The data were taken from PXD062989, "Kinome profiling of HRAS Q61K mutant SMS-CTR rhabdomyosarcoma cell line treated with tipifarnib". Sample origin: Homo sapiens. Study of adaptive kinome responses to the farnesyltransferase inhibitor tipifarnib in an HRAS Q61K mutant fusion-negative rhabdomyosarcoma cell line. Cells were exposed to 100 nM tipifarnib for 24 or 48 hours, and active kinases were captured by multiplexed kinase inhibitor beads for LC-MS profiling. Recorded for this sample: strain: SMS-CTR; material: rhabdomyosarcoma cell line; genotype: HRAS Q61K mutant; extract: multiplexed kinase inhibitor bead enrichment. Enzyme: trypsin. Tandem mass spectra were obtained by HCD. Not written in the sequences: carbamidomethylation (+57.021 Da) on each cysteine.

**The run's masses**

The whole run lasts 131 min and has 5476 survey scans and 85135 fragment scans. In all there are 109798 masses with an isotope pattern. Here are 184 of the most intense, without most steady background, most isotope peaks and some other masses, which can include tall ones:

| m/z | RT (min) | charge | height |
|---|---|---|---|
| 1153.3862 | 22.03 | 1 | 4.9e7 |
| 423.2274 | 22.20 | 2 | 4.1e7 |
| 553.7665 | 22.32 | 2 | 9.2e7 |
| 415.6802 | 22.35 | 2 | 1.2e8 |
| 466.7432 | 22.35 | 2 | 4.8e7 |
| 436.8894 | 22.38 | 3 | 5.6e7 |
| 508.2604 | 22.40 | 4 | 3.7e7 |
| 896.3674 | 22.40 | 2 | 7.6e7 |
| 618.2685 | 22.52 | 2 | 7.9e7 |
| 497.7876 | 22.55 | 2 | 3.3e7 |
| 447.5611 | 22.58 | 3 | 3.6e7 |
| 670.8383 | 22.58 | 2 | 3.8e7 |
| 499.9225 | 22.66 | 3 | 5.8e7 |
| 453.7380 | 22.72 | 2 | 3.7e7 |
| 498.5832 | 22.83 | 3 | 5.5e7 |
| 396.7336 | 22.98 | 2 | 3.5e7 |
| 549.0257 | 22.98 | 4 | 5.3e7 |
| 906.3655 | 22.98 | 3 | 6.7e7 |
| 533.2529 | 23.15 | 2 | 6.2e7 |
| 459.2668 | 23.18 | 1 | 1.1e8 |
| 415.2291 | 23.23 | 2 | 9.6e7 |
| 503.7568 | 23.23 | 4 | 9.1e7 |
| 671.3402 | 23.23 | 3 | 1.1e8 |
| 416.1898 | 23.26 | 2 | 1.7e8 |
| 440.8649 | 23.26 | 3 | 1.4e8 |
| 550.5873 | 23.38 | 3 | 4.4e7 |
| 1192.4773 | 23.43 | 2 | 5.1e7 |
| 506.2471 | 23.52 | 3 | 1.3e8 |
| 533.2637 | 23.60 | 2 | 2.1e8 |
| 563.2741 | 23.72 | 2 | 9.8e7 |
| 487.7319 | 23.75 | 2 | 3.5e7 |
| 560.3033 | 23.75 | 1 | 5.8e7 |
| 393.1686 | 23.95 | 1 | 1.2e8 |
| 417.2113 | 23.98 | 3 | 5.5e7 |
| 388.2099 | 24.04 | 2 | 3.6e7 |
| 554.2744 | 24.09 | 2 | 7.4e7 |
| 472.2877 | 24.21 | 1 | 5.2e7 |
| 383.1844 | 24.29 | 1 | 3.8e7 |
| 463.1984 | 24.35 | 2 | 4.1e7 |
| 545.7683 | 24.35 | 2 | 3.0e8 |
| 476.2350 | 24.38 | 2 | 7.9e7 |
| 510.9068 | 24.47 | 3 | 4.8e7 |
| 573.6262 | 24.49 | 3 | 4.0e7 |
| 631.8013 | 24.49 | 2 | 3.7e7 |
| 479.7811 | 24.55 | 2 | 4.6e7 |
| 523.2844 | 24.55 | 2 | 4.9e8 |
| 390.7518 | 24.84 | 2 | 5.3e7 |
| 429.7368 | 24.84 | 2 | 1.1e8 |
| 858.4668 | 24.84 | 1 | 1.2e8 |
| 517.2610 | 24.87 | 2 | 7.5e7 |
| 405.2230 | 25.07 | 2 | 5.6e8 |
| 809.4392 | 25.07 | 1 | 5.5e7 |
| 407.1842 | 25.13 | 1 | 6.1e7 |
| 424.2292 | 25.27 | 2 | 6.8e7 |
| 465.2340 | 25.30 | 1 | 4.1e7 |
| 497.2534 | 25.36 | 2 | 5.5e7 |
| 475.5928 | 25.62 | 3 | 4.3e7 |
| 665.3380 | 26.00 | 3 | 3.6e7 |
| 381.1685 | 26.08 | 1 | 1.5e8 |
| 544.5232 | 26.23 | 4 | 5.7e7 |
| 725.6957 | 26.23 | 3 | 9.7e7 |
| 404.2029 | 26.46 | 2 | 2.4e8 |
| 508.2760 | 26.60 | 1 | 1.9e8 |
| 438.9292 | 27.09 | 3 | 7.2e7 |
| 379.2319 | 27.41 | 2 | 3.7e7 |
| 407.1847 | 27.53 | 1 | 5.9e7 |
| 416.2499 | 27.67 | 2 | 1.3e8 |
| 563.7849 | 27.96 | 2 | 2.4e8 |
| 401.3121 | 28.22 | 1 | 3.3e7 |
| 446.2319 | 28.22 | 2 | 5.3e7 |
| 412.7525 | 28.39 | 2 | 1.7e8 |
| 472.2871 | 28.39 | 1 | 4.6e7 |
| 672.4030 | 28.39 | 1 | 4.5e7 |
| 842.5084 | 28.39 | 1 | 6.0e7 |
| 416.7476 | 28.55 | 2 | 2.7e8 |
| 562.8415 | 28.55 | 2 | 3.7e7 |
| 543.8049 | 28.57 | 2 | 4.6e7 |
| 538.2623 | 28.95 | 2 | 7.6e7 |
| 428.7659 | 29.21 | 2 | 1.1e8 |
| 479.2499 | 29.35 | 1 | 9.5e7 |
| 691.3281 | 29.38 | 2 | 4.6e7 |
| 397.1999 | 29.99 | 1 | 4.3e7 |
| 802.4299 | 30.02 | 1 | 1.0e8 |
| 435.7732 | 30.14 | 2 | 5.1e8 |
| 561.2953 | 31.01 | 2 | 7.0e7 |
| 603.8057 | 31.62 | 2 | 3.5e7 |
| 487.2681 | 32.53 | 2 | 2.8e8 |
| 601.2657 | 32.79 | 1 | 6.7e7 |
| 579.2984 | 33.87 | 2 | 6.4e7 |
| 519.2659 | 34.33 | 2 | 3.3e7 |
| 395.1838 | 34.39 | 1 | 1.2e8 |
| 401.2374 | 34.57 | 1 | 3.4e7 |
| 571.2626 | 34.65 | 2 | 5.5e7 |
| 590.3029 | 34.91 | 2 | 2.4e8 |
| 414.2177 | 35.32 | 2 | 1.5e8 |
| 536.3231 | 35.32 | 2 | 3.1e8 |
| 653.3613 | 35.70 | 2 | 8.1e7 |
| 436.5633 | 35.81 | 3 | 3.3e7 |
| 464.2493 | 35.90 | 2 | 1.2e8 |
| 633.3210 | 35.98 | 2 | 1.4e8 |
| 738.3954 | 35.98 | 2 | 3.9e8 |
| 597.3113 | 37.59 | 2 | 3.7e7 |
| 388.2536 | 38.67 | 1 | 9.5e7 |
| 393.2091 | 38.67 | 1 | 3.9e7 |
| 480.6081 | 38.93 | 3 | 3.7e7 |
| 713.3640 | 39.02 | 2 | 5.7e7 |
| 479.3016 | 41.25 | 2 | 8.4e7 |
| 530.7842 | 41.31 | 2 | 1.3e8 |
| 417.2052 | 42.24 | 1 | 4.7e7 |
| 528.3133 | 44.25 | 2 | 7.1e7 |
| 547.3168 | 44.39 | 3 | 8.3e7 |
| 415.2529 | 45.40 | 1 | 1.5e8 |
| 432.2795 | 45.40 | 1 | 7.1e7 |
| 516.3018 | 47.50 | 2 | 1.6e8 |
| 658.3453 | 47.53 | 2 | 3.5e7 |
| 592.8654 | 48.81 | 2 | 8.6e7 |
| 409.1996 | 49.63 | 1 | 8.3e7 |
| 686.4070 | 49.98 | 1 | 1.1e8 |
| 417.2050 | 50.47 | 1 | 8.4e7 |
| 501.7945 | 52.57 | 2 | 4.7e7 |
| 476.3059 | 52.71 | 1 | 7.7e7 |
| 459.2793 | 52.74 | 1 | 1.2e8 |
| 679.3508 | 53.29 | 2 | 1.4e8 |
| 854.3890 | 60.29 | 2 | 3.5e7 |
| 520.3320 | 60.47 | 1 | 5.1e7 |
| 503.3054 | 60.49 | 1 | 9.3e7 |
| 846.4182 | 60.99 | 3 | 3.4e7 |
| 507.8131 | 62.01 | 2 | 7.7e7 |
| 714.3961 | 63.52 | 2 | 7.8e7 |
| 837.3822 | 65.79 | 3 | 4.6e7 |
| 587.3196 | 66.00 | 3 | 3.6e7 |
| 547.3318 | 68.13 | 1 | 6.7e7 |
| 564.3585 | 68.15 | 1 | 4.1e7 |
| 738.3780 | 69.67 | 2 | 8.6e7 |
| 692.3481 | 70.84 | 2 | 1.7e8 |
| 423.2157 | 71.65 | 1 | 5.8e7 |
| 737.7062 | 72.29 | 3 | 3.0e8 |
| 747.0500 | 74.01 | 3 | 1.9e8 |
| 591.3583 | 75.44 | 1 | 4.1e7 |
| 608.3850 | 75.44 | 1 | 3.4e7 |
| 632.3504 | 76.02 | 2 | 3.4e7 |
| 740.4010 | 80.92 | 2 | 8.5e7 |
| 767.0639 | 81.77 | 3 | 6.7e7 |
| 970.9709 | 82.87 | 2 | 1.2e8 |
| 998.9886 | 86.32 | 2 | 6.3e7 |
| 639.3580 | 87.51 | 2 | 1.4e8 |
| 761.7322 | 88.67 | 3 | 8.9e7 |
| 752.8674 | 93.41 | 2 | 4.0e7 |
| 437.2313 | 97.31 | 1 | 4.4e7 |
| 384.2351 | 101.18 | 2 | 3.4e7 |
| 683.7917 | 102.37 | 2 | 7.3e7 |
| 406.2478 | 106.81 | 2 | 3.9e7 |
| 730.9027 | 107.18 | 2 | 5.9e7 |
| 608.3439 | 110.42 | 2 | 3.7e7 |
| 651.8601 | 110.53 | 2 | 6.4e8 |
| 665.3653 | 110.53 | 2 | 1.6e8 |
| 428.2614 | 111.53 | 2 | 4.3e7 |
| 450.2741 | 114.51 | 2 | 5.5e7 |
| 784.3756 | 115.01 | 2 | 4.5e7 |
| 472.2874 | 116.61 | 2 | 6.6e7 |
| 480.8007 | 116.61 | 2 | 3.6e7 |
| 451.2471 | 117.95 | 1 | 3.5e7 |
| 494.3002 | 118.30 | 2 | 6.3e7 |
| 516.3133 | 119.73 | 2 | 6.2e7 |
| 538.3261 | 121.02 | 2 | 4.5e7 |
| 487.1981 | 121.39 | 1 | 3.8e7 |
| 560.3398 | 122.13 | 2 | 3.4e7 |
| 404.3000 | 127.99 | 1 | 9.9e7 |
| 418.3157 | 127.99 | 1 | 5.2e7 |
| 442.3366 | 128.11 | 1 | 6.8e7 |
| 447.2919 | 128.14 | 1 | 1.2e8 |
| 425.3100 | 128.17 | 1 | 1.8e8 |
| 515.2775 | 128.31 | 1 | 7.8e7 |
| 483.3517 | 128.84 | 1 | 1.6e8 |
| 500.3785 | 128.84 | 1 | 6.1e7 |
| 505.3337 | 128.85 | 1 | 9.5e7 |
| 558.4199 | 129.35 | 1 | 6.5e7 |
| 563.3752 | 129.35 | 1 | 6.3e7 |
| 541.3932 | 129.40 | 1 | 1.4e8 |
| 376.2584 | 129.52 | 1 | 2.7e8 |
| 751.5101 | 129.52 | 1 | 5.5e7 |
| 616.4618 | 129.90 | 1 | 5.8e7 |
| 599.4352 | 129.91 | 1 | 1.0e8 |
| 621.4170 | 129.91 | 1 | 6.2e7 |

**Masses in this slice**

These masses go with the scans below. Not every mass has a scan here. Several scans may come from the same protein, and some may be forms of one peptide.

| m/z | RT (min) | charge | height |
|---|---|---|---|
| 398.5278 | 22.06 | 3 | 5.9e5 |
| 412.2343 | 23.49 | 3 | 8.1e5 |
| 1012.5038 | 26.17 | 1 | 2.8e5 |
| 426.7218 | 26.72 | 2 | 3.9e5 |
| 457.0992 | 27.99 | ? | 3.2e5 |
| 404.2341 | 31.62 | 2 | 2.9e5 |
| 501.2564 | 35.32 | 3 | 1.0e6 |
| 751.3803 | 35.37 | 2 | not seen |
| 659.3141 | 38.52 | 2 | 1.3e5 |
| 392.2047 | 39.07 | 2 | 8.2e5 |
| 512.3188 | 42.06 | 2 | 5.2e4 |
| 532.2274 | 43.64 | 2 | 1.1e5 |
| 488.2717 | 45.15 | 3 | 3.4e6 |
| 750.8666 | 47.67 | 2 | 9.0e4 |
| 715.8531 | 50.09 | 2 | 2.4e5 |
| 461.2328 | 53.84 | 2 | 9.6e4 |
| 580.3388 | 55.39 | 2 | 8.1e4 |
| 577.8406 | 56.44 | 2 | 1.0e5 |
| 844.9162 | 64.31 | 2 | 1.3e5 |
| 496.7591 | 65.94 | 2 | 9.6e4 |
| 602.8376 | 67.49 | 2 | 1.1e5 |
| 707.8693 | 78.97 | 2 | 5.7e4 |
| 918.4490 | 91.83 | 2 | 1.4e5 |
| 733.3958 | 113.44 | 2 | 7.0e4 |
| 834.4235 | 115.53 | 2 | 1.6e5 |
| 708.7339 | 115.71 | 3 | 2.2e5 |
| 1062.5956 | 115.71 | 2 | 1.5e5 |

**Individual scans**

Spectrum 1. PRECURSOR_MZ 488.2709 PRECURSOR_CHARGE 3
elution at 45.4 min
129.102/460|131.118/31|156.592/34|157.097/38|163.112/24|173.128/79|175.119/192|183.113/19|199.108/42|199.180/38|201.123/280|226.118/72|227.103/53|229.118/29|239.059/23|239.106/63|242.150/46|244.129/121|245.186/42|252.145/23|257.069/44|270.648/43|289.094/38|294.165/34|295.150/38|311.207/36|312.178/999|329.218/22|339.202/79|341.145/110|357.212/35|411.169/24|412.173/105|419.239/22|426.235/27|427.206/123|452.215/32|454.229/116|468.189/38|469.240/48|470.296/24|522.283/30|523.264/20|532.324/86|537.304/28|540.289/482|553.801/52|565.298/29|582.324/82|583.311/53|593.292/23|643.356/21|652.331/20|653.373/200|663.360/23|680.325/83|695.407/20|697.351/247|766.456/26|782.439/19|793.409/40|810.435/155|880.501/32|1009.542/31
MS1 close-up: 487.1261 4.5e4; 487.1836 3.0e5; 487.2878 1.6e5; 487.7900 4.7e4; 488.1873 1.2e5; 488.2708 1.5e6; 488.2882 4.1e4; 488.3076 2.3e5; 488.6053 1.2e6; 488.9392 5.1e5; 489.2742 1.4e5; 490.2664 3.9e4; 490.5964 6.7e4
Annotation:
175.119  y1 +R
312.178  y2 +H
156.592  y2 2+
427.206  y3 +D
540.289  y4 +L
270.648  y4 2+
653.373  y5 +I
766.456  y6 +L
880.501  y7 +N
1009.542  y8 +E
553.801  y9 2+ +P
229.118  b2 +DL
357.212  b3 +K
583.311  b5 +PE
697.351  b6 +N
810.435  b7 +L
294.165  y2-H2O
295.150  y2-NH3
522.283  y4-H2O
523.264  y4-NH3
339.202  b3-H2O
565.298  b5-H2O
680.325  b6-NH3
793.409  b7-NH3
201.123  a2
329.218  a3
782.439  a7
199.108  internal PE-CO
227.103  internal PE
341.145  internal PEN
454.229  internal PENL
469.240  internal KPEN
Putative peptide: DLKPENLILDHR (99%)
Protein: cGMP-dependent protein kinase 1 (PRKG1, Q13976)

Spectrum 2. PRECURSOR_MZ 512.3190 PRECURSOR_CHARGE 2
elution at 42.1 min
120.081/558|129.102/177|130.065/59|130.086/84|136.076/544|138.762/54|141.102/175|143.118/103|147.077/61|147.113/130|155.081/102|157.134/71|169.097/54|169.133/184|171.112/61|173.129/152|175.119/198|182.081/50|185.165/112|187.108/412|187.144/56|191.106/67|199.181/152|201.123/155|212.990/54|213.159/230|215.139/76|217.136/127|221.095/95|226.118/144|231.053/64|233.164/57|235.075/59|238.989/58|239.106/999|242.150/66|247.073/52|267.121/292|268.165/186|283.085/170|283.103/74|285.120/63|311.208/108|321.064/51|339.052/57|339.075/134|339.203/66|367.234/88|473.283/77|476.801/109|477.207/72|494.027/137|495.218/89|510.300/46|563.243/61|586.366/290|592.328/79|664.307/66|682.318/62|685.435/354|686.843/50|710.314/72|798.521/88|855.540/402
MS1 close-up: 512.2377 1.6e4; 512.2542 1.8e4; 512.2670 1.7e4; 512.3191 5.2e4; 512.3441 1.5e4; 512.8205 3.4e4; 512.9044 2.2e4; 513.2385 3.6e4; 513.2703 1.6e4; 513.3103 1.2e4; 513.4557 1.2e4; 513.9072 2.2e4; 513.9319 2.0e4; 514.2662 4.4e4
Annotation:
175.119  y1 +R
473.283  y4 +QAV
586.366  y5 +I
685.435  y6 +V
798.521  y7 +L
855.540  y8 +G
476.801  y9 2+ +P
169.097  b2 +AP
226.118  b3 +G
339.203  b4 +L
141.102  a2
311.208  a4
268.165  internal PGL
367.234  internal PGLV
Putative peptide: APGLVIQAVR (99%)
Protein: Erlin-2 (ERLIN2, O94905)

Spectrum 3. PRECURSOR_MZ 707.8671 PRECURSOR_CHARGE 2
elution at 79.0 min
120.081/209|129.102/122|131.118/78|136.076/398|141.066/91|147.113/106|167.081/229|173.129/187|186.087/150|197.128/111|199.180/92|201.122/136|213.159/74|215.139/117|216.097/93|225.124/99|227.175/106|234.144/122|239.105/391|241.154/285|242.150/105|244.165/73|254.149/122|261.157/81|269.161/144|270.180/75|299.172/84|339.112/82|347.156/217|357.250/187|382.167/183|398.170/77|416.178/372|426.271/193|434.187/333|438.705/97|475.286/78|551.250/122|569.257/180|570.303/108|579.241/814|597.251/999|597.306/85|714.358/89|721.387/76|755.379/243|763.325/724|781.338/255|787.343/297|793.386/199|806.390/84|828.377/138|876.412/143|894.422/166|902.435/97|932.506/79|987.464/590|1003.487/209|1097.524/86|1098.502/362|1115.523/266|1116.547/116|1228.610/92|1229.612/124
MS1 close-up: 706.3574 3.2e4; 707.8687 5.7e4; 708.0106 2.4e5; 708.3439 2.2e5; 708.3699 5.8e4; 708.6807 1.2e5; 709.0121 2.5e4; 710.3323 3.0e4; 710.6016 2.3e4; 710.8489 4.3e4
Annotation:
269.161  y2 +HL
570.303  y5 +PGF
714.358  y7 +SG
902.435  y9 +ST
1003.487  y10 +T
186.087  b3 +GGA
299.172  b4 +L
120.081  imm. F
Putative peptide: GGALLTSTSGPGFHL (85%)
Protein: Erlin-2 (ERLIN2, O94905)

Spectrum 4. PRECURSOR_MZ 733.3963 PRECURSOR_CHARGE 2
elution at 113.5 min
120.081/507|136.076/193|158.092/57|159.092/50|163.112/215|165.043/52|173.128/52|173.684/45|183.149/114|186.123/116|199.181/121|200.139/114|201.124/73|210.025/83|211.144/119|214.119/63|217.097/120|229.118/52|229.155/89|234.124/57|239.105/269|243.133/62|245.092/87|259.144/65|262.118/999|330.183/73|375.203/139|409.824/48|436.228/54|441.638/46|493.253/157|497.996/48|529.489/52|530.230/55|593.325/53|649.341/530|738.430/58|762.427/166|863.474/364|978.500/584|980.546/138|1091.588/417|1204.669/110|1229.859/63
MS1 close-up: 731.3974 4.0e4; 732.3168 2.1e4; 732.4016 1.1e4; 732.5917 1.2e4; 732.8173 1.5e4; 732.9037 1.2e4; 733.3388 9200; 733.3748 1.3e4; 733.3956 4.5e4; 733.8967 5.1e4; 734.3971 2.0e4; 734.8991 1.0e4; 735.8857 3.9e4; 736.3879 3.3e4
Annotation:
436.228  y4
493.253  y5 +G
649.341  y7 +GV
762.427  y8 +L
863.474  y9 +T
978.500  y10 +D
1091.588  y11 +I
1204.669  y12 +I
262.118  b2 +FN
375.203  b3 +I
158.092  y1-NH3
245.092  b2-NH3
234.124  a2
201.124  internal ID-CO
214.119  internal GVG
229.118  internal ID
120.081  imm. F
Putative peptide: FNIIDTLGVGGFGR (99%)
Protein: cGMP-dependent protein kinase 1 (PRKG1, Q13976)

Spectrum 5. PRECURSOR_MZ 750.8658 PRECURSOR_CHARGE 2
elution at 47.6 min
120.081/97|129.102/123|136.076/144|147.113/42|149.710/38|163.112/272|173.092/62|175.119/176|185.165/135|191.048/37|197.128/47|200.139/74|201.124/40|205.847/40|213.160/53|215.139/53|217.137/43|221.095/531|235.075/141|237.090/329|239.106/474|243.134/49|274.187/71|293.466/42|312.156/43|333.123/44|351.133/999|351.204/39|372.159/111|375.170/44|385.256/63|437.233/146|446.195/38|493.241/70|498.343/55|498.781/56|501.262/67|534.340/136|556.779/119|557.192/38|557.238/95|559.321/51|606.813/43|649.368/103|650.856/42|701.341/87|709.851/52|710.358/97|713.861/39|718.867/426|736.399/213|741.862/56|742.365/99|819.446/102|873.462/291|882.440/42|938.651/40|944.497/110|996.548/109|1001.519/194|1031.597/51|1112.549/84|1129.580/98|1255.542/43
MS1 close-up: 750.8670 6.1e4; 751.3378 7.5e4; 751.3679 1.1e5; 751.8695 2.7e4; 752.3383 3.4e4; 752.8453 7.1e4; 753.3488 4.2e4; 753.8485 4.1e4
Annotation:
175.119  y1 +R
274.187  y2 +V
534.340  y4 +FI
649.368  y5 +D
736.399  y6 +S
873.462  y7 +H
437.233  y7 2+
944.497  y8 +A
1001.519  y9 +G
501.262  y9 2+
1129.580  y10 +Q
372.159  b3 +[-17.0265]-QIM[+15.9949]
557.238  b5 +QG
1112.549  y10-NH3
556.779  y10-NH3 2+
493.241  b5-CH4SO
701.341  b7-CH4SO
197.128  a2
718.867  prec-CH4SO 2+
741.862  prec-H2O 2+
333.123  internal M[+15.9949]QG
120.081  imm. F
742.365  prec-H2O 2+ 13C
Putative peptide: [-17.0265]-QIM[+15.9949]QGAHSDFIVR (99%)
Protein: cGMP-dependent protein kinase 1 (PRKG1, Q13976)

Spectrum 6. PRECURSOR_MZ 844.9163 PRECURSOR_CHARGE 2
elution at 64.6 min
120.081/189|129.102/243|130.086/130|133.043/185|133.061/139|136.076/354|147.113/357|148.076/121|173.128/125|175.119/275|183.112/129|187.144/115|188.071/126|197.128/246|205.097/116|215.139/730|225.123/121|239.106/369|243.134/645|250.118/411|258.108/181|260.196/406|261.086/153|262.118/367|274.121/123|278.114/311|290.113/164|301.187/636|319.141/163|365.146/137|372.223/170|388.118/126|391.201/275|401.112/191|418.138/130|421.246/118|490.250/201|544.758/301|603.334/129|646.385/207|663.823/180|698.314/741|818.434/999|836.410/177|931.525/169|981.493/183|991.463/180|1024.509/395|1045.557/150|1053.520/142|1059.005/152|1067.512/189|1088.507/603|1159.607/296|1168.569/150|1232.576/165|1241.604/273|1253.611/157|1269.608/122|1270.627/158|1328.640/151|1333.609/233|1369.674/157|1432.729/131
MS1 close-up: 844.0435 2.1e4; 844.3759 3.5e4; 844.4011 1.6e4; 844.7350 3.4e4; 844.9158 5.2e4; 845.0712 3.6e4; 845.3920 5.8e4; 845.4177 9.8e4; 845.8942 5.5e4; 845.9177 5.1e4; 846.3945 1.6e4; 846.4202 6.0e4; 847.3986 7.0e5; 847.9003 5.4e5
Annotation:
147.113  y1 +K
391.201  y3 +PM[+15.9949]
991.463  y9
1088.507  y10 +P
544.758  y10 2+
1333.609  y13 +TGS
243.134  b2 +EL
129.102  y1-H2O
130.086  y1-NH3
1024.509  y10-CH4SO
1168.569  y12-CH4SO
1269.608  y13-CH4SO
225.123  b2-H2O
215.139  a2
120.081  imm. F
Putative peptide: ELLTGSPPFSGPDPM[+15.9949]K (85%)
Protein: cGMP-dependent protein kinase 1 (PRKG1, Q13976)

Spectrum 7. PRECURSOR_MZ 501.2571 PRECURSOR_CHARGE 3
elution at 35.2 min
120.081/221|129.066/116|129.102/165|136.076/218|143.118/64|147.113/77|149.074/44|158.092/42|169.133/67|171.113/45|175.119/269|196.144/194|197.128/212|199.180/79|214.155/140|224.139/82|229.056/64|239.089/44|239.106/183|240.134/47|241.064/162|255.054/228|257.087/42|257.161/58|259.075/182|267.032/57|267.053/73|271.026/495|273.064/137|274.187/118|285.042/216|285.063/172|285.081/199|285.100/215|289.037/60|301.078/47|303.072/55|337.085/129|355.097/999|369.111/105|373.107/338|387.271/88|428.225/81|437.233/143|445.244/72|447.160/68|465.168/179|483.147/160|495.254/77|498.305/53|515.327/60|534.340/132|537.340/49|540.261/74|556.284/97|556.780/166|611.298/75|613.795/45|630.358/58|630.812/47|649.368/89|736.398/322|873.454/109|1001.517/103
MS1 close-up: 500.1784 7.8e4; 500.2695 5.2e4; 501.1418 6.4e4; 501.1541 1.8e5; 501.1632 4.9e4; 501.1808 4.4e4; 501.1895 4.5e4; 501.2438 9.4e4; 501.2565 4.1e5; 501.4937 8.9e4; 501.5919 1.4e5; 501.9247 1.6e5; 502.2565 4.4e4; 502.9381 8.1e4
Relative to scan 5, the neutral mass is about 1.03 Da heavier. The peaks in common include that scan's y1, y2, y4, y5, y6, y7, y7 2+ and y9.
Annotation:
175.119  y1 +R
274.187  y2 +V
387.271  y3 +I
534.340  y4 +F
649.368  y5 +D
736.398  y6 +S
873.454  y7 +H
437.233  y7 2+
1001.517  y9 +GA
630.812  y11 2+ +MQ
158.092  y1-NH3
257.161  y2-NH3
428.225  y7-H2O 2+
556.284  y10-H2O 2+
556.780  y10-NH3 2+
224.139  b2-H2O
540.261  b5-H2O
611.298  b6-H2O
214.155  a2
495.254  prec-H2O 3+
120.081  imm. F
Putative peptide: QIMQGAHSDFIVR (99%)
Protein: cGMP-dependent protein kinase 1 (PRKG1, Q13976)

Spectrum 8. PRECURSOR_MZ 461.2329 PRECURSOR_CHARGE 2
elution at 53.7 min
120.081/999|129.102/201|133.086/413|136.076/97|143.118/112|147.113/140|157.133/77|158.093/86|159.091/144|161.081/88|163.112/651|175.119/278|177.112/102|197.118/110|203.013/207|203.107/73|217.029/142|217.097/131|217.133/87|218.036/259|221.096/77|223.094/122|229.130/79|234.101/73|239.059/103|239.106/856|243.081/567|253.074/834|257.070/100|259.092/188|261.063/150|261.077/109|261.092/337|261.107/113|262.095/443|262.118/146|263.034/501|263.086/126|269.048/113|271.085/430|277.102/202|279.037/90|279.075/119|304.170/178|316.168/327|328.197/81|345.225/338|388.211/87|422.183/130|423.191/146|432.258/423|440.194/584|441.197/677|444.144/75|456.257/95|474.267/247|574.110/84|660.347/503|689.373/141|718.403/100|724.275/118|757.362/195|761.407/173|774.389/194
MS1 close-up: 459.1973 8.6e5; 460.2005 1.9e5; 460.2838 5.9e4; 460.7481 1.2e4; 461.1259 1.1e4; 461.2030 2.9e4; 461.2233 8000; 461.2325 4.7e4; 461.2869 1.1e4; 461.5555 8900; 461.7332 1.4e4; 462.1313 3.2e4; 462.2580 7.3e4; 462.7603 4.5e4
Annotation:
175.119  y1 +R
345.225  y3 +GL
474.267  y4 +E
660.347  y5 +W
774.389  y6 +N
262.118  b2 +FN
158.093  y1-NH3
328.197  y3-NH3
456.257  y4-H2O
757.362  y6-NH3
120.081  imm. F
159.091  imm. W
Putative peptide: FNWEGLR (99%)
Protein: cGMP-dependent protein kinase 1 (PRKG1, Q13976)

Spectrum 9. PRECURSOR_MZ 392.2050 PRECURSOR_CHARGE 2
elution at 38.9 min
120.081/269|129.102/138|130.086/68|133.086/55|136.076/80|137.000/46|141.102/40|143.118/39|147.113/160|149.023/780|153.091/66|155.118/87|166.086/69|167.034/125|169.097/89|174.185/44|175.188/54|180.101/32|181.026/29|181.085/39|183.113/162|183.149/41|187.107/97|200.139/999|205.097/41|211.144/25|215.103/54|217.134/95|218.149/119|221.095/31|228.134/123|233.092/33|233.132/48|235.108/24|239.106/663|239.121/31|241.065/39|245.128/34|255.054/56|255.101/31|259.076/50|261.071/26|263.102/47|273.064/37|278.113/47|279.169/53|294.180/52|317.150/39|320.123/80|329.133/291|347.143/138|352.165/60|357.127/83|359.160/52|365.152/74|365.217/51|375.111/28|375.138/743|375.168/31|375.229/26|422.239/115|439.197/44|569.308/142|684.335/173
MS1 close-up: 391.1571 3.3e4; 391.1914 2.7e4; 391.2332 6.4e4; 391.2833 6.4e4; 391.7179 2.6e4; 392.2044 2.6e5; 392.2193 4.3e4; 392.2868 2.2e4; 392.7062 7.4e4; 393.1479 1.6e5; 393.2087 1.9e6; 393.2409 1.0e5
Annotation:
147.113  y1 +K
218.149  y2 +A
365.217  y3 +F
422.239  y4 +G
569.308  y5 +F
684.335  y6 +D
215.103  b2 +VD
129.102  y1-H2O
130.086  y1-NH3
200.139  y2-H2O
187.107  a2
120.081  imm. F
Putative peptide: VDFGFAK (95%)
Protein: cGMP-dependent protein kinase 1 (PRKG1, Q13976) (or a close relative)

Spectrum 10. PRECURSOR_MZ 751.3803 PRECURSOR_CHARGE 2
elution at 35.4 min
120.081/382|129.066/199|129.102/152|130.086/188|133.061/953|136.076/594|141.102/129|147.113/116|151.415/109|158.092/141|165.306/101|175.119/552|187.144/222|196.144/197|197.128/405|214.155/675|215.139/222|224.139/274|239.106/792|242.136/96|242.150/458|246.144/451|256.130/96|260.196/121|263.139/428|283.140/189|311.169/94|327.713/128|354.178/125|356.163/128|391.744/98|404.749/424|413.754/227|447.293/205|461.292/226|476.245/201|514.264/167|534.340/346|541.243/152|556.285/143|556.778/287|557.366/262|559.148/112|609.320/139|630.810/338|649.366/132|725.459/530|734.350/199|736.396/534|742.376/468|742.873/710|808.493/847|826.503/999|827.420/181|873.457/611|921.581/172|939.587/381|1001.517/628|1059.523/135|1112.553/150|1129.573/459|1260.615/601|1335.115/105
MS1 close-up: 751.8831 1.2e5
The same neutral mass as scan 7, at another charge and at about the same time. The peaks in common include that scan's y1, y4, y5, y6, y7, y9 and y11 2+.
Annotation:
175.119  y1 +R
534.340  y4 +FIV
649.366  y5 +D
736.396  y6 +S
873.457  y7 +H
1001.517  y9 +GA
1129.573  y10 +Q
1260.615  y11 +M
630.810  y11 2+
242.150  b2 +QI
158.092  y1-NH3
1112.553  y10-NH3
556.285  y10-H2O 2+
556.778  y10-NH3 2+
224.139  b2-H2O
356.163  b3-NH3
541.243  b5-NH3
214.155  a2
742.376  prec-H2O 2+
742.873  prec-NH3 2+
129.066  internal GA
120.081  imm. F
Putative peptide: QIMQGAHSDFIVR (99%)
Protein: cGMP-dependent protein kinase 1 (PRKG1, Q13976)

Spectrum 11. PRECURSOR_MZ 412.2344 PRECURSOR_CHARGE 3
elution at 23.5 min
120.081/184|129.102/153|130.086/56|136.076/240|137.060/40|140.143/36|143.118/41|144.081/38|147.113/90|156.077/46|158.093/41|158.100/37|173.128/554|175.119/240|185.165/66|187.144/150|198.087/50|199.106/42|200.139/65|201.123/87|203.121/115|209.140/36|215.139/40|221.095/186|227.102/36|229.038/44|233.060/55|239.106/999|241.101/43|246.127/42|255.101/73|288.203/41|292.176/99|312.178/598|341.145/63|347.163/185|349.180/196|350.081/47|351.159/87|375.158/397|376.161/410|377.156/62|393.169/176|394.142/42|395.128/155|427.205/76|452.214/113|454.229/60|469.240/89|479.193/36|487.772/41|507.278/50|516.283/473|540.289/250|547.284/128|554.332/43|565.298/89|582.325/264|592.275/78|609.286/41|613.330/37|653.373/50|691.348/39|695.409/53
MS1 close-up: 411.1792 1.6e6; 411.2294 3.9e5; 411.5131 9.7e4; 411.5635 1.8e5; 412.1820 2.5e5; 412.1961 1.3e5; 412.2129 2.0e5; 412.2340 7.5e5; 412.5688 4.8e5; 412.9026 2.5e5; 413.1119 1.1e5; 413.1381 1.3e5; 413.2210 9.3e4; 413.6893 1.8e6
Against scan 1, this peptide measures about 228.11 Da lighter. Shared peaks include that scan's y1, y2, y3, y4 and y5. Shifted by that mass: scan 1's b6 to 469.240 (b4 here), b7 to 582.325 (b5 here).
Annotation:
175.119  y1 +R
312.178  y2 +H
427.205  y3 +D
540.289  y4 +L
653.373  y5 +I
469.240  b4
582.325  b5 +L
695.409  b6 +I
158.093  y1-NH3
452.214  b4-NH3
565.298  b5-NH3
554.332  a5
341.145  internal PEN
454.229  internal PENL
Putative peptide: KPENLILDHR (99%)
Protein: cGMP-dependent protein kinase 1 (PRKG1, Q13976)

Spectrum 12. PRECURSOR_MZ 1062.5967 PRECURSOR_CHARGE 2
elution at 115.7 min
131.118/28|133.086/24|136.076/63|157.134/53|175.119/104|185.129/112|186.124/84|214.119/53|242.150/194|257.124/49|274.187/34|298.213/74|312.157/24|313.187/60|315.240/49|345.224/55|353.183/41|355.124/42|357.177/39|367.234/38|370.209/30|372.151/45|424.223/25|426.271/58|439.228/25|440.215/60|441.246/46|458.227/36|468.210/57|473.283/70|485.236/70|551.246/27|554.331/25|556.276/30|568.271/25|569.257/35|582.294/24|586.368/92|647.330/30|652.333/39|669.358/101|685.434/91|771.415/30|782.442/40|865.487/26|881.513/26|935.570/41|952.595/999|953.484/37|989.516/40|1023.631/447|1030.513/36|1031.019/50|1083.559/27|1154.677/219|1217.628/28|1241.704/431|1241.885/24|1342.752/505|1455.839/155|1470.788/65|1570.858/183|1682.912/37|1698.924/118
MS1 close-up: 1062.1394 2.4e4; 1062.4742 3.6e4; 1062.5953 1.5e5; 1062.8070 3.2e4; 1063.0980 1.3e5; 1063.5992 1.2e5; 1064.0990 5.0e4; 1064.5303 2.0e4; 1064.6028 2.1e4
Relative to scan 2, this peptide measures about 1100.56 Da heavier. Recurring here: scan 2's y1, y4, y5 and y6.
Annotation:
175.119  y1 +R
274.187  y2 +V
345.224  y3 +A
473.283  y4 +Q
586.368  y5 +I
685.434  y6 +V
952.595  y9 +PGL
1023.631  y10 +A
1154.677  y11 +M
1241.704  y12 +S
1342.752  y13 +T
1455.839  y14 +L
1570.858  y15 +D
1698.924  y16 +Q
185.129  b2 +LA
298.213  b3 +L
426.271  b4 +Q
554.331  b5 +Q
669.358  b6 +D
782.442  b7 +L
935.570  y9-NH3
652.333  b6-NH3
865.487  b8-H2O
1083.559  b10-H2O
157.134  a2
242.150  internal LQ
257.124  internal QQ
313.187  internal ALQ
357.177  internal QDL
367.234  internal PGLV
370.209  internal LQQ
372.151  internal QQD
441.246  internal ALQQ
458.227  internal QDLT
485.236  internal LQQD
Putative peptide: LALQQDLTSMAPGLVIQAVR (99%)
Protein: Erlin-2 (ERLIN2, O94905)

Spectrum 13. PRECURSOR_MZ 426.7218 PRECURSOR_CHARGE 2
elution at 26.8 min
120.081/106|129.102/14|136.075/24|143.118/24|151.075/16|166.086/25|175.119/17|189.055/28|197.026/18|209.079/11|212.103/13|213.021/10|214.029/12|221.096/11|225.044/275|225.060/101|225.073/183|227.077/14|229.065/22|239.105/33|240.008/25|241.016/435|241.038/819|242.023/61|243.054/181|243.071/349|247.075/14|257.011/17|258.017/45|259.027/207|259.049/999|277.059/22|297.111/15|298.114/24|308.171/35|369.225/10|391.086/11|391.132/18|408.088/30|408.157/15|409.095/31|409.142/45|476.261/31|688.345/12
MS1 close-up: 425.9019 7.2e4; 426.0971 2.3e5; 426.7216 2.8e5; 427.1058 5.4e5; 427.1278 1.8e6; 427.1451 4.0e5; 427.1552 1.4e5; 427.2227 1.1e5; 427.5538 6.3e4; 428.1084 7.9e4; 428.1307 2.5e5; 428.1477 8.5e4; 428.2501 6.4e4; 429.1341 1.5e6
Annotation:
166.086  y1 +F
308.171  b3 +IGH
476.261  b5 +PA
143.118  a2
120.081  imm. F
Putative peptide: IGHPAPNF (35%)
Protein: Peroxiredoxin-1 (PRDX1, Q06830), if the peptide is right

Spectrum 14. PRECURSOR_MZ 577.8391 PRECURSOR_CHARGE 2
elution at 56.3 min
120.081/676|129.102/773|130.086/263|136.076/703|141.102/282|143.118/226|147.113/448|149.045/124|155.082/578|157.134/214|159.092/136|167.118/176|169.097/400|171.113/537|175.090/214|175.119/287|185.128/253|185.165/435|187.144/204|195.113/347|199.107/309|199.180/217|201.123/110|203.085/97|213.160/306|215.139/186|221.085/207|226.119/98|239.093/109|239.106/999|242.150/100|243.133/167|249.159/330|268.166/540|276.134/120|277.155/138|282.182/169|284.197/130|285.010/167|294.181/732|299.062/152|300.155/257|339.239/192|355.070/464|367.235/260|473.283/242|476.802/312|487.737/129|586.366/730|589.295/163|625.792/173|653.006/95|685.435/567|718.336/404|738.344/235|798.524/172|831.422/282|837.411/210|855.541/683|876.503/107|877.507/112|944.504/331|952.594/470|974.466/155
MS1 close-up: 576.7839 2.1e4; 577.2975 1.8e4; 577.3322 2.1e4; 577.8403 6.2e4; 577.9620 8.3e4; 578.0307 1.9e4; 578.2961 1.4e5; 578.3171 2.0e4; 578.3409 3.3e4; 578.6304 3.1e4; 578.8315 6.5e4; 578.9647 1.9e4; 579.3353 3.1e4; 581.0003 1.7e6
Compared with scan 2, this peptide measures about 131.04 Da heavier. Shared peaks include that scan's y1, y4, y5, y6, y7, y8 and y9 2+.
Annotation:
175.119  y1 +R
473.283  y4 +QAV
586.366  y5 +I
685.435  y6 +V
798.524  y7 +L
855.541  y8 +G
952.594  y9 +P
476.802  y9 2+
203.085  b2 +MA
175.090  a2
Putative peptide: MAPGLVIQAVR (99%)
Protein: Erlin-2 (ERLIN2, O94905)

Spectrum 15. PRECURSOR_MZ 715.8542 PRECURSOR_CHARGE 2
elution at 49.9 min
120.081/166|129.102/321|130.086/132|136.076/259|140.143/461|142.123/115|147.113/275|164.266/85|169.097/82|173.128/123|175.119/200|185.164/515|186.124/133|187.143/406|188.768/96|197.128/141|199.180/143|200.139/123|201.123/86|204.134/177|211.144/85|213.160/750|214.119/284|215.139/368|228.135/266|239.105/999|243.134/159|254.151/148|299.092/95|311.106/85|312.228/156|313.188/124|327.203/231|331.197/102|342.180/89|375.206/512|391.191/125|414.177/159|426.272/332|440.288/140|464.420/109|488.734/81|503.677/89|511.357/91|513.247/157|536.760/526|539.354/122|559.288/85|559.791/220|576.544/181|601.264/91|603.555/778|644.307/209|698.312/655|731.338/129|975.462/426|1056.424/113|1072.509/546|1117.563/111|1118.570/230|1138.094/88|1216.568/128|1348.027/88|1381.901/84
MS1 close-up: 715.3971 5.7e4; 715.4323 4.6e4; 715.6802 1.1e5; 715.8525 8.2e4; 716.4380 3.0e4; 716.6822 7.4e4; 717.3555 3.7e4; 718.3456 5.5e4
Annotation:
147.113  y1 +K
375.206  y3 +PM
644.307  y6 +GPD
731.338  y7 +S
975.462  y9 +PF
1072.509  y10 +P
536.760  y10 2+
1216.568  y12 +GS
215.139  b2 +LT
129.102  y1-H2O
130.086  y1-NH3
197.128  b2-H2O
254.151  b3-H2O
187.143  a2
342.180  internal PPF
601.264  internal PFSGPD
120.081  imm. F
Putative peptide: LTGSPPFSGPDPMK (99%)
Protein: cGMP-dependent protein kinase 1 (PRKG1, Q13976)

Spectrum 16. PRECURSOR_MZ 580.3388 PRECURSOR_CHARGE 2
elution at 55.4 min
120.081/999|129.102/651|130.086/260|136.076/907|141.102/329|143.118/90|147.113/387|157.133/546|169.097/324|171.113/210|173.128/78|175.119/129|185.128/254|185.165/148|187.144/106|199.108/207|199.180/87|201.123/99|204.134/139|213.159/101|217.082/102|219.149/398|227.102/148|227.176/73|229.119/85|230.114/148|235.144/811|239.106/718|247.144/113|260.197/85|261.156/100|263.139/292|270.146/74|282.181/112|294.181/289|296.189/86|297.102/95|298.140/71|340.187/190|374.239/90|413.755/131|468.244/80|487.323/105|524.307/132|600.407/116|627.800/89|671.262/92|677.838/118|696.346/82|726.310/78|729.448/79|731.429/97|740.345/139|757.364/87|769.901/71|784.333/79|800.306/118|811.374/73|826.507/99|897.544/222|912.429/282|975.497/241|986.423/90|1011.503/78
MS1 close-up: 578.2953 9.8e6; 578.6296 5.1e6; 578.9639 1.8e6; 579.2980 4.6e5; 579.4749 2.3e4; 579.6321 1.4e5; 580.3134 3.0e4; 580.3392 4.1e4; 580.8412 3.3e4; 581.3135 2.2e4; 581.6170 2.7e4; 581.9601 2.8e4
Annotation:
147.113  y1 +K
261.156  y2 +N
374.239  y3 +L
487.323  y4 +I
600.407  y5 +I
729.448  y6 +E
826.507  y7 +P
413.755  y7 2+
897.544  y8 +A
263.139  b2 +YV
129.102  y1-H2O
130.086  y1-NH3
235.144  a2
298.140  internal APE
340.187  internal PEI
136.076  imm. Y
Putative peptide: YVAPEIILNK (99%)
Protein: cGMP-dependent protein kinase 1 (PRKG1, Q13976)

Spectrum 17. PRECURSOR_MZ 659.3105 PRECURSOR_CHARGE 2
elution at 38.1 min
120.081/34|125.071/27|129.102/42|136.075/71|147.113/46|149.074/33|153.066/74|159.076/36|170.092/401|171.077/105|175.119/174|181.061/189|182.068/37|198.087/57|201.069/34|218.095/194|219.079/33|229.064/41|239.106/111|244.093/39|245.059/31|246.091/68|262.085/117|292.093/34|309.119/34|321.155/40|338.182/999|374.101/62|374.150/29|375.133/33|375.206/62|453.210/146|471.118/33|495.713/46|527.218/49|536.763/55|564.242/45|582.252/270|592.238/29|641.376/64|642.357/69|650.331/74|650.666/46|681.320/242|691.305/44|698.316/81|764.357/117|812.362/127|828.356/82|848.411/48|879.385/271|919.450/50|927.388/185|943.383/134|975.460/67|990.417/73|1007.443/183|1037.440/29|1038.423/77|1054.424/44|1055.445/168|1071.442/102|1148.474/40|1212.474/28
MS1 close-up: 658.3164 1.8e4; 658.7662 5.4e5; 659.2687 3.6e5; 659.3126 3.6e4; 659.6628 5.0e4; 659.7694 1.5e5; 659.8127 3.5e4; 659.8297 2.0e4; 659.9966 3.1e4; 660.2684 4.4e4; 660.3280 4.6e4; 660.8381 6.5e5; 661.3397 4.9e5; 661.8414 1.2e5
Against scan 15, the neutral mass is about 113.09 Da lighter. Recurring here: scan 15's y1, y3, y9 and y10 2+.
Annotation:
147.113  y1 +K
375.206  y3 +PM
975.460  y9
536.763  y10 2+ +P
159.076  b2 +TG
129.102  y1-H2O
120.081  imm. F
Putative peptide: TGSPPFSGPDPMK (65%)
Protein: cGMP-dependent protein kinase 1 (PRKG1, Q13976), if the peptide is right

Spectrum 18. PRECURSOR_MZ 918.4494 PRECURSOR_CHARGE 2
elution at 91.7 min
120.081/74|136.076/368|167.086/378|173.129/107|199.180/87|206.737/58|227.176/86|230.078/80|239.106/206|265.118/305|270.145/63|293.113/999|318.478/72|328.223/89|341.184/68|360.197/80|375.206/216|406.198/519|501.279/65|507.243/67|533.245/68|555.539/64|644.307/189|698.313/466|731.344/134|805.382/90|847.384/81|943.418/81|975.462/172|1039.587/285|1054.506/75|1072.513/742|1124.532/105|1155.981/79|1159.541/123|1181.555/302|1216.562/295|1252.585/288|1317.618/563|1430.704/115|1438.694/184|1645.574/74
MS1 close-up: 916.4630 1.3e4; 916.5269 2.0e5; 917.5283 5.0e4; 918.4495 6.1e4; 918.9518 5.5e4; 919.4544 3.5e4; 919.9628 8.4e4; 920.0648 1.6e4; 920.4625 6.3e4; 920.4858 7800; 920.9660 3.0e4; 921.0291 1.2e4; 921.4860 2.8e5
Against scan 15, the neutral mass is about 405.19 Da heavier. Shared peaks include that scan's y3, y6, y7, y9, y10 and y12.
Annotation:
375.206  y3 +PMK
644.307  y6 +GPD
731.344  y7 +S
975.462  y9 +PF
1072.513  y10 +P
1159.541  y11 +S
1216.562  y12 +G
1317.618  y13 +T
1430.704  y14 +L
293.113  b2 +YE
406.198  b3 +L
1054.506  y10-H2O
265.118  a2
199.180  internal LL-CO
227.176  internal LL
328.223  internal LLT
120.081  imm. F
136.076  imm. Y
Putative peptide: YELLTGSPPFSGPDPMK (99%)
Protein: cGMP-dependent protein kinase 1 (PRKG1, Q13976)

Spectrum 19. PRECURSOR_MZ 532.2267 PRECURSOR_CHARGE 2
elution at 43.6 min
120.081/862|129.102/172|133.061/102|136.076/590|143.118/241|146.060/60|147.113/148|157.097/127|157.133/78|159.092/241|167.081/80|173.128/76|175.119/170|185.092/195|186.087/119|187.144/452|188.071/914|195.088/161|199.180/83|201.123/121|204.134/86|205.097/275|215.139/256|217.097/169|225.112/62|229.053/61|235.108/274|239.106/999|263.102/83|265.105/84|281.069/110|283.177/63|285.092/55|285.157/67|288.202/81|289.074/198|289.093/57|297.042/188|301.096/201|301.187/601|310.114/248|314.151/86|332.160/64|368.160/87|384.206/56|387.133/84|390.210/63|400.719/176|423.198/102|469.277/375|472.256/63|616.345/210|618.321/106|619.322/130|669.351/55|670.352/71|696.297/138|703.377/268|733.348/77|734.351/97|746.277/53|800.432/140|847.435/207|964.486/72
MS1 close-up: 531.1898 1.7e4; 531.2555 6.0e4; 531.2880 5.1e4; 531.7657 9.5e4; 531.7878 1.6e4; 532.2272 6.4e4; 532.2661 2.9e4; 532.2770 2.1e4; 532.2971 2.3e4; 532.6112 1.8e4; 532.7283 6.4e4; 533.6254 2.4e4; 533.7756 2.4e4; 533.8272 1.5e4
Annotation:
205.097  y1 +W
368.160  y2 +Y
195.088  b2 +GH
310.114  b3 +D
423.198  b4 +I
696.297  b7 +SAD
136.076  imm. Y
159.092  imm. W
Putative peptide: GHDISADYW (75%)
Protein: cGMP-dependent protein kinase 1 (PRKG1, Q13976), if the peptide is right

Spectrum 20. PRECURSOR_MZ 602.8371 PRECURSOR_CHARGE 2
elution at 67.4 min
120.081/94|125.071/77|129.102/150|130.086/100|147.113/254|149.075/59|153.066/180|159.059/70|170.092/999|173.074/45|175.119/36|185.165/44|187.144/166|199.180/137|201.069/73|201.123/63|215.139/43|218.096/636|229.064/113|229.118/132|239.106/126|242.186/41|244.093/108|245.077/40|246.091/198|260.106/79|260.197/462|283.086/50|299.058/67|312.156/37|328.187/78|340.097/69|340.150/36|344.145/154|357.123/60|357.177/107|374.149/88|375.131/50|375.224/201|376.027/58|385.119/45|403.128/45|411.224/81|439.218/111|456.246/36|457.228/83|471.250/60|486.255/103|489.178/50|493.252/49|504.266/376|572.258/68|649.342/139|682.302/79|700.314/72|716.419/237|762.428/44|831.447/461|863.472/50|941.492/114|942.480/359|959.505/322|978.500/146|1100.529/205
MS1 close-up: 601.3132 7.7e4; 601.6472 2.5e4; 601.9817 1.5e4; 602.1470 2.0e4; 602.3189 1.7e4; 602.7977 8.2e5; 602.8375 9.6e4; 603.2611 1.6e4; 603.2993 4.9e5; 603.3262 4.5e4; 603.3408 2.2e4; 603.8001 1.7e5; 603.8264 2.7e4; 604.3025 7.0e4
Relative to scan 4, this peptide measures about 261.12 Da lighter. Recurring here: scan 4's y5, y7, y8, y9 and y10.
Annotation:
175.119  y1 +R
493.252  y5
649.342  y7 +GV
762.428  y8 +L
863.472  y9 +T
978.500  y10 +D
199.180  a2
120.081  imm. F
Putative peptide: IIDTLGVGGFGR (90%)
Protein: cGMP-dependent protein kinase 1 (PRKG1, Q13976)

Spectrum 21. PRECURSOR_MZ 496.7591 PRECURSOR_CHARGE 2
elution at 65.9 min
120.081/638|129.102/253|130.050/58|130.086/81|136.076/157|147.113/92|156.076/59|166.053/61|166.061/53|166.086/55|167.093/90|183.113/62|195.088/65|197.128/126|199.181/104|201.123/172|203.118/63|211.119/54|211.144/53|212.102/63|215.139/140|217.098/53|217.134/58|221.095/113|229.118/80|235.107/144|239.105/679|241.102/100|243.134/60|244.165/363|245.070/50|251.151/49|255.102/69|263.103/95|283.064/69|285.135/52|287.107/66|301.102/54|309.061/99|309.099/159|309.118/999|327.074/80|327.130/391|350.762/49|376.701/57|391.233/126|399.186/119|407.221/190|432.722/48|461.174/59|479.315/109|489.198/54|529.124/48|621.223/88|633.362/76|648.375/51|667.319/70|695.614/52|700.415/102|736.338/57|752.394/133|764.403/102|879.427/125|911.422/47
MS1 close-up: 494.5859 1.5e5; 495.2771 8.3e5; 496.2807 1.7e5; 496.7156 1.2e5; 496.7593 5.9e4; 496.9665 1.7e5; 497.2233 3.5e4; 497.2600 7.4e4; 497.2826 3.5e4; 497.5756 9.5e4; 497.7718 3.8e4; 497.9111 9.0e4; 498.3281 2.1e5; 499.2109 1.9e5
Annotation:
147.113  y1 +K
244.165  y2 +P
391.233  y3 +F
633.362  y5 +IE
764.403  y6 +M
879.427  y7 +D
229.118  b2 +ID
129.102  y1-H2O
130.086  y1-NH3
201.123  a2
489.198  internal DMIE
120.081  imm. F
Putative peptide: IDMIEFPK (99%)
Protein: cGMP-dependent protein kinase 1 (PRKG1, Q13976)

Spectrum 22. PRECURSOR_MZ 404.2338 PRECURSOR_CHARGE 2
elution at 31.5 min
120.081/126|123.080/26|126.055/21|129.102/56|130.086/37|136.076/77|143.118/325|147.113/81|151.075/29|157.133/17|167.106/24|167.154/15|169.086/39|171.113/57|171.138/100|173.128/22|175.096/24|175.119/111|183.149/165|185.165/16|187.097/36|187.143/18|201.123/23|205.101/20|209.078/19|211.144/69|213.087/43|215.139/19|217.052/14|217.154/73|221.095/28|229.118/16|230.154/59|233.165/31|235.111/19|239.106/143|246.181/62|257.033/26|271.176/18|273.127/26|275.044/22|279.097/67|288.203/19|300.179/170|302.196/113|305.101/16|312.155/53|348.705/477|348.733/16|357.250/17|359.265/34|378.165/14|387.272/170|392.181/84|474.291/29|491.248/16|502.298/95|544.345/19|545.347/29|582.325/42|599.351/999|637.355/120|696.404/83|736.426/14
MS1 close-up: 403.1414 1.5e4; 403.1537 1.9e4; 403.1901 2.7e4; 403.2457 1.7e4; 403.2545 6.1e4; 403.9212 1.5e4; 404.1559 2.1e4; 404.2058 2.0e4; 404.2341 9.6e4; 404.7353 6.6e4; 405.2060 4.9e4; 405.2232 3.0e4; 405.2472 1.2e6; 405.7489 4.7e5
Annotation:
147.113  y1 +K
246.181  y2 +V
359.265  y3 +I
474.291  y4 +D
637.355  y5 +Y
736.426  y6 +V
171.113  b2 +AV
129.102  y1-H2O
130.086  y1-NH3
143.118  a2
136.076  imm. Y
Putative peptide: AVYDIVK (95%)
Protein: Erlin-2 (ERLIN2, O94905)

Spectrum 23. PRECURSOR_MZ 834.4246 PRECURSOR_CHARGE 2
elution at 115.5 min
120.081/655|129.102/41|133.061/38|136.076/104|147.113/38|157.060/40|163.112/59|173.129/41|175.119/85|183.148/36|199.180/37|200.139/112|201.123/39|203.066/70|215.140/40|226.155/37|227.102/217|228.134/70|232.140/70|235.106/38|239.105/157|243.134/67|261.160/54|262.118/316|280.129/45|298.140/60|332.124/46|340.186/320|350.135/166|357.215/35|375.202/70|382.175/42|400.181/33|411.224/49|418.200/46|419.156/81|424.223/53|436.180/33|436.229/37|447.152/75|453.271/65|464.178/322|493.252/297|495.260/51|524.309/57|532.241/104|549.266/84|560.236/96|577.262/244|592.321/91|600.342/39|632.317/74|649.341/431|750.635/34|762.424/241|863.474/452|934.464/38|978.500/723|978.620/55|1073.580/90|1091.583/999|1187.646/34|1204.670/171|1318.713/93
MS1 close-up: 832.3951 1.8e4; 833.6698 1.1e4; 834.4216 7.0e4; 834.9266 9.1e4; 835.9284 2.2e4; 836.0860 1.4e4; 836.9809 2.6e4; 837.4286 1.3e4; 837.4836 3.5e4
Compared with scan 4, the neutral mass is about 202.06 Da heavier. Recurring here: scan 4's y4, y5, y7, y8, y9, y10, y11 and y12. Moved by the same mass: that scan's b2 to 464.178 (b4 here), b3 to 577.262 (b5 here).
Annotation:
175.119  y1 +R
232.140  y2 +G
436.229  y4 +GF
493.252  y5 +G
592.321  y6 +V
649.341  y7 +G
762.424  y8 +L
863.474  y9 +T
978.500  y10 +D
1091.583  y11 +I
1204.670  y12 +I
1318.713  y13 +N
203.066  b2 +SD
350.135  b3 +F
464.178  b4 +N
577.262  b5 +I
632.317  y7-NH3
1073.580  y11-H2O
1187.646  y12-NH3
332.124  b3-H2O
447.152  b4-NH3
560.236  b5-NH3
436.180  a4
549.266  a5
200.139  internal NI-CO
215.140  internal TL
228.134  internal NI
262.118  internal FN
375.202  internal FNI
120.081  imm. F
Putative peptide: SDFNIIDTLGVGGFGR (99%)
Protein: cGMP-dependent protein kinase 1 (PRKG1, Q13976)

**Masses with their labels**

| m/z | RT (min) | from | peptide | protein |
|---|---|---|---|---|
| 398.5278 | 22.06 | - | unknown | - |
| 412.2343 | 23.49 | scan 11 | KPENLILDHR | PRKG1 |
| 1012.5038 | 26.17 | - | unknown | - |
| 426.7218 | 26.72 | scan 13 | IGHPAPNF (only a guess) | PRDX1, if the peptide is right |
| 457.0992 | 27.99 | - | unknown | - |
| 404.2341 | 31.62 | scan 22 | AVYDIVK | ERLIN2 |
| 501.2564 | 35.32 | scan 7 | QIMQGAHSDFIVR | PRKG1 |
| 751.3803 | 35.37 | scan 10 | QIMQGAHSDFIVR | PRKG1 |
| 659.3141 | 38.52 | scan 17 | TGSPPFSGPDPMK (uncertain) | PRKG1, if the peptide is right |
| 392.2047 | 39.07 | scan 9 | VDFGFAK | PRKG1 (or a close relative) |
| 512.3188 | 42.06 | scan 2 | APGLVIQAVR | ERLIN2 |
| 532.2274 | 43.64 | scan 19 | GHDISADYW (uncertain) | PRKG1, if the peptide is right |
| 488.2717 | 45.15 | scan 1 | DLKPENLILDHR | PRKG1 |
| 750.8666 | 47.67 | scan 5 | [-17.0265]-QIM[+15.9949]QGAHSDFIVR | PRKG1 |
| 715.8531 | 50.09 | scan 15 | LTGSPPFSGPDPMK | PRKG1 |
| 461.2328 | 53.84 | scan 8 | FNWEGLR | PRKG1 |
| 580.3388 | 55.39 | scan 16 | YVAPEIILNK | PRKG1 |
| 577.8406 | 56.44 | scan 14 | MAPGLVIQAVR | ERLIN2 |
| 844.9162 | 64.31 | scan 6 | ELLTGSPPFSGPDPM[+15.9949]K | PRKG1 |
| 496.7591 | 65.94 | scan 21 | IDMIEFPK | PRKG1 |
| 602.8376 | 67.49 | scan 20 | IIDTLGVGGFGR | PRKG1 |
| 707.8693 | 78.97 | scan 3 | GGALLTSTSGPGFHL | ERLIN2 |
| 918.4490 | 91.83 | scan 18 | YELLTGSPPFSGPDPMK | PRKG1 |
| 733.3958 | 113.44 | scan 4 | FNIIDTLGVGGFGR | PRKG1 |
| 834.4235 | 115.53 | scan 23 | SDFNIIDTLGVGGFGR | PRKG1 |
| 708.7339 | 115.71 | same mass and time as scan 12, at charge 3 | LALQQDLTSMAPGLVIQAVR | ERLIN2 |
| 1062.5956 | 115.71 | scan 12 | LALQQDLTSMAPGLVIQAVR | ERLIN2 |

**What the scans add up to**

- Scans 1, 4, 5, 6, 7, 8, 9, 10, 11, 15, 16, 18, 20, 21 and 23: 13 peptides of cGMP-dependent protein kinase 1 (PRKG1, Q13976). These scans cover residues 358-373, 411-423, 484-495, 501-507, 524-533, 549-565, 574-581 and 622-628 of its 671 residues. 1 of the peptides could also come from a close relative. Scans 17 and 19 may belong here too.
- Scans 2, 3, 12, 14 and 22: 5 peptides of Erlin-2 (ERLIN2, O94905). These scans cover residues 37-51, 99-105 and 150-169 of its 339 residues.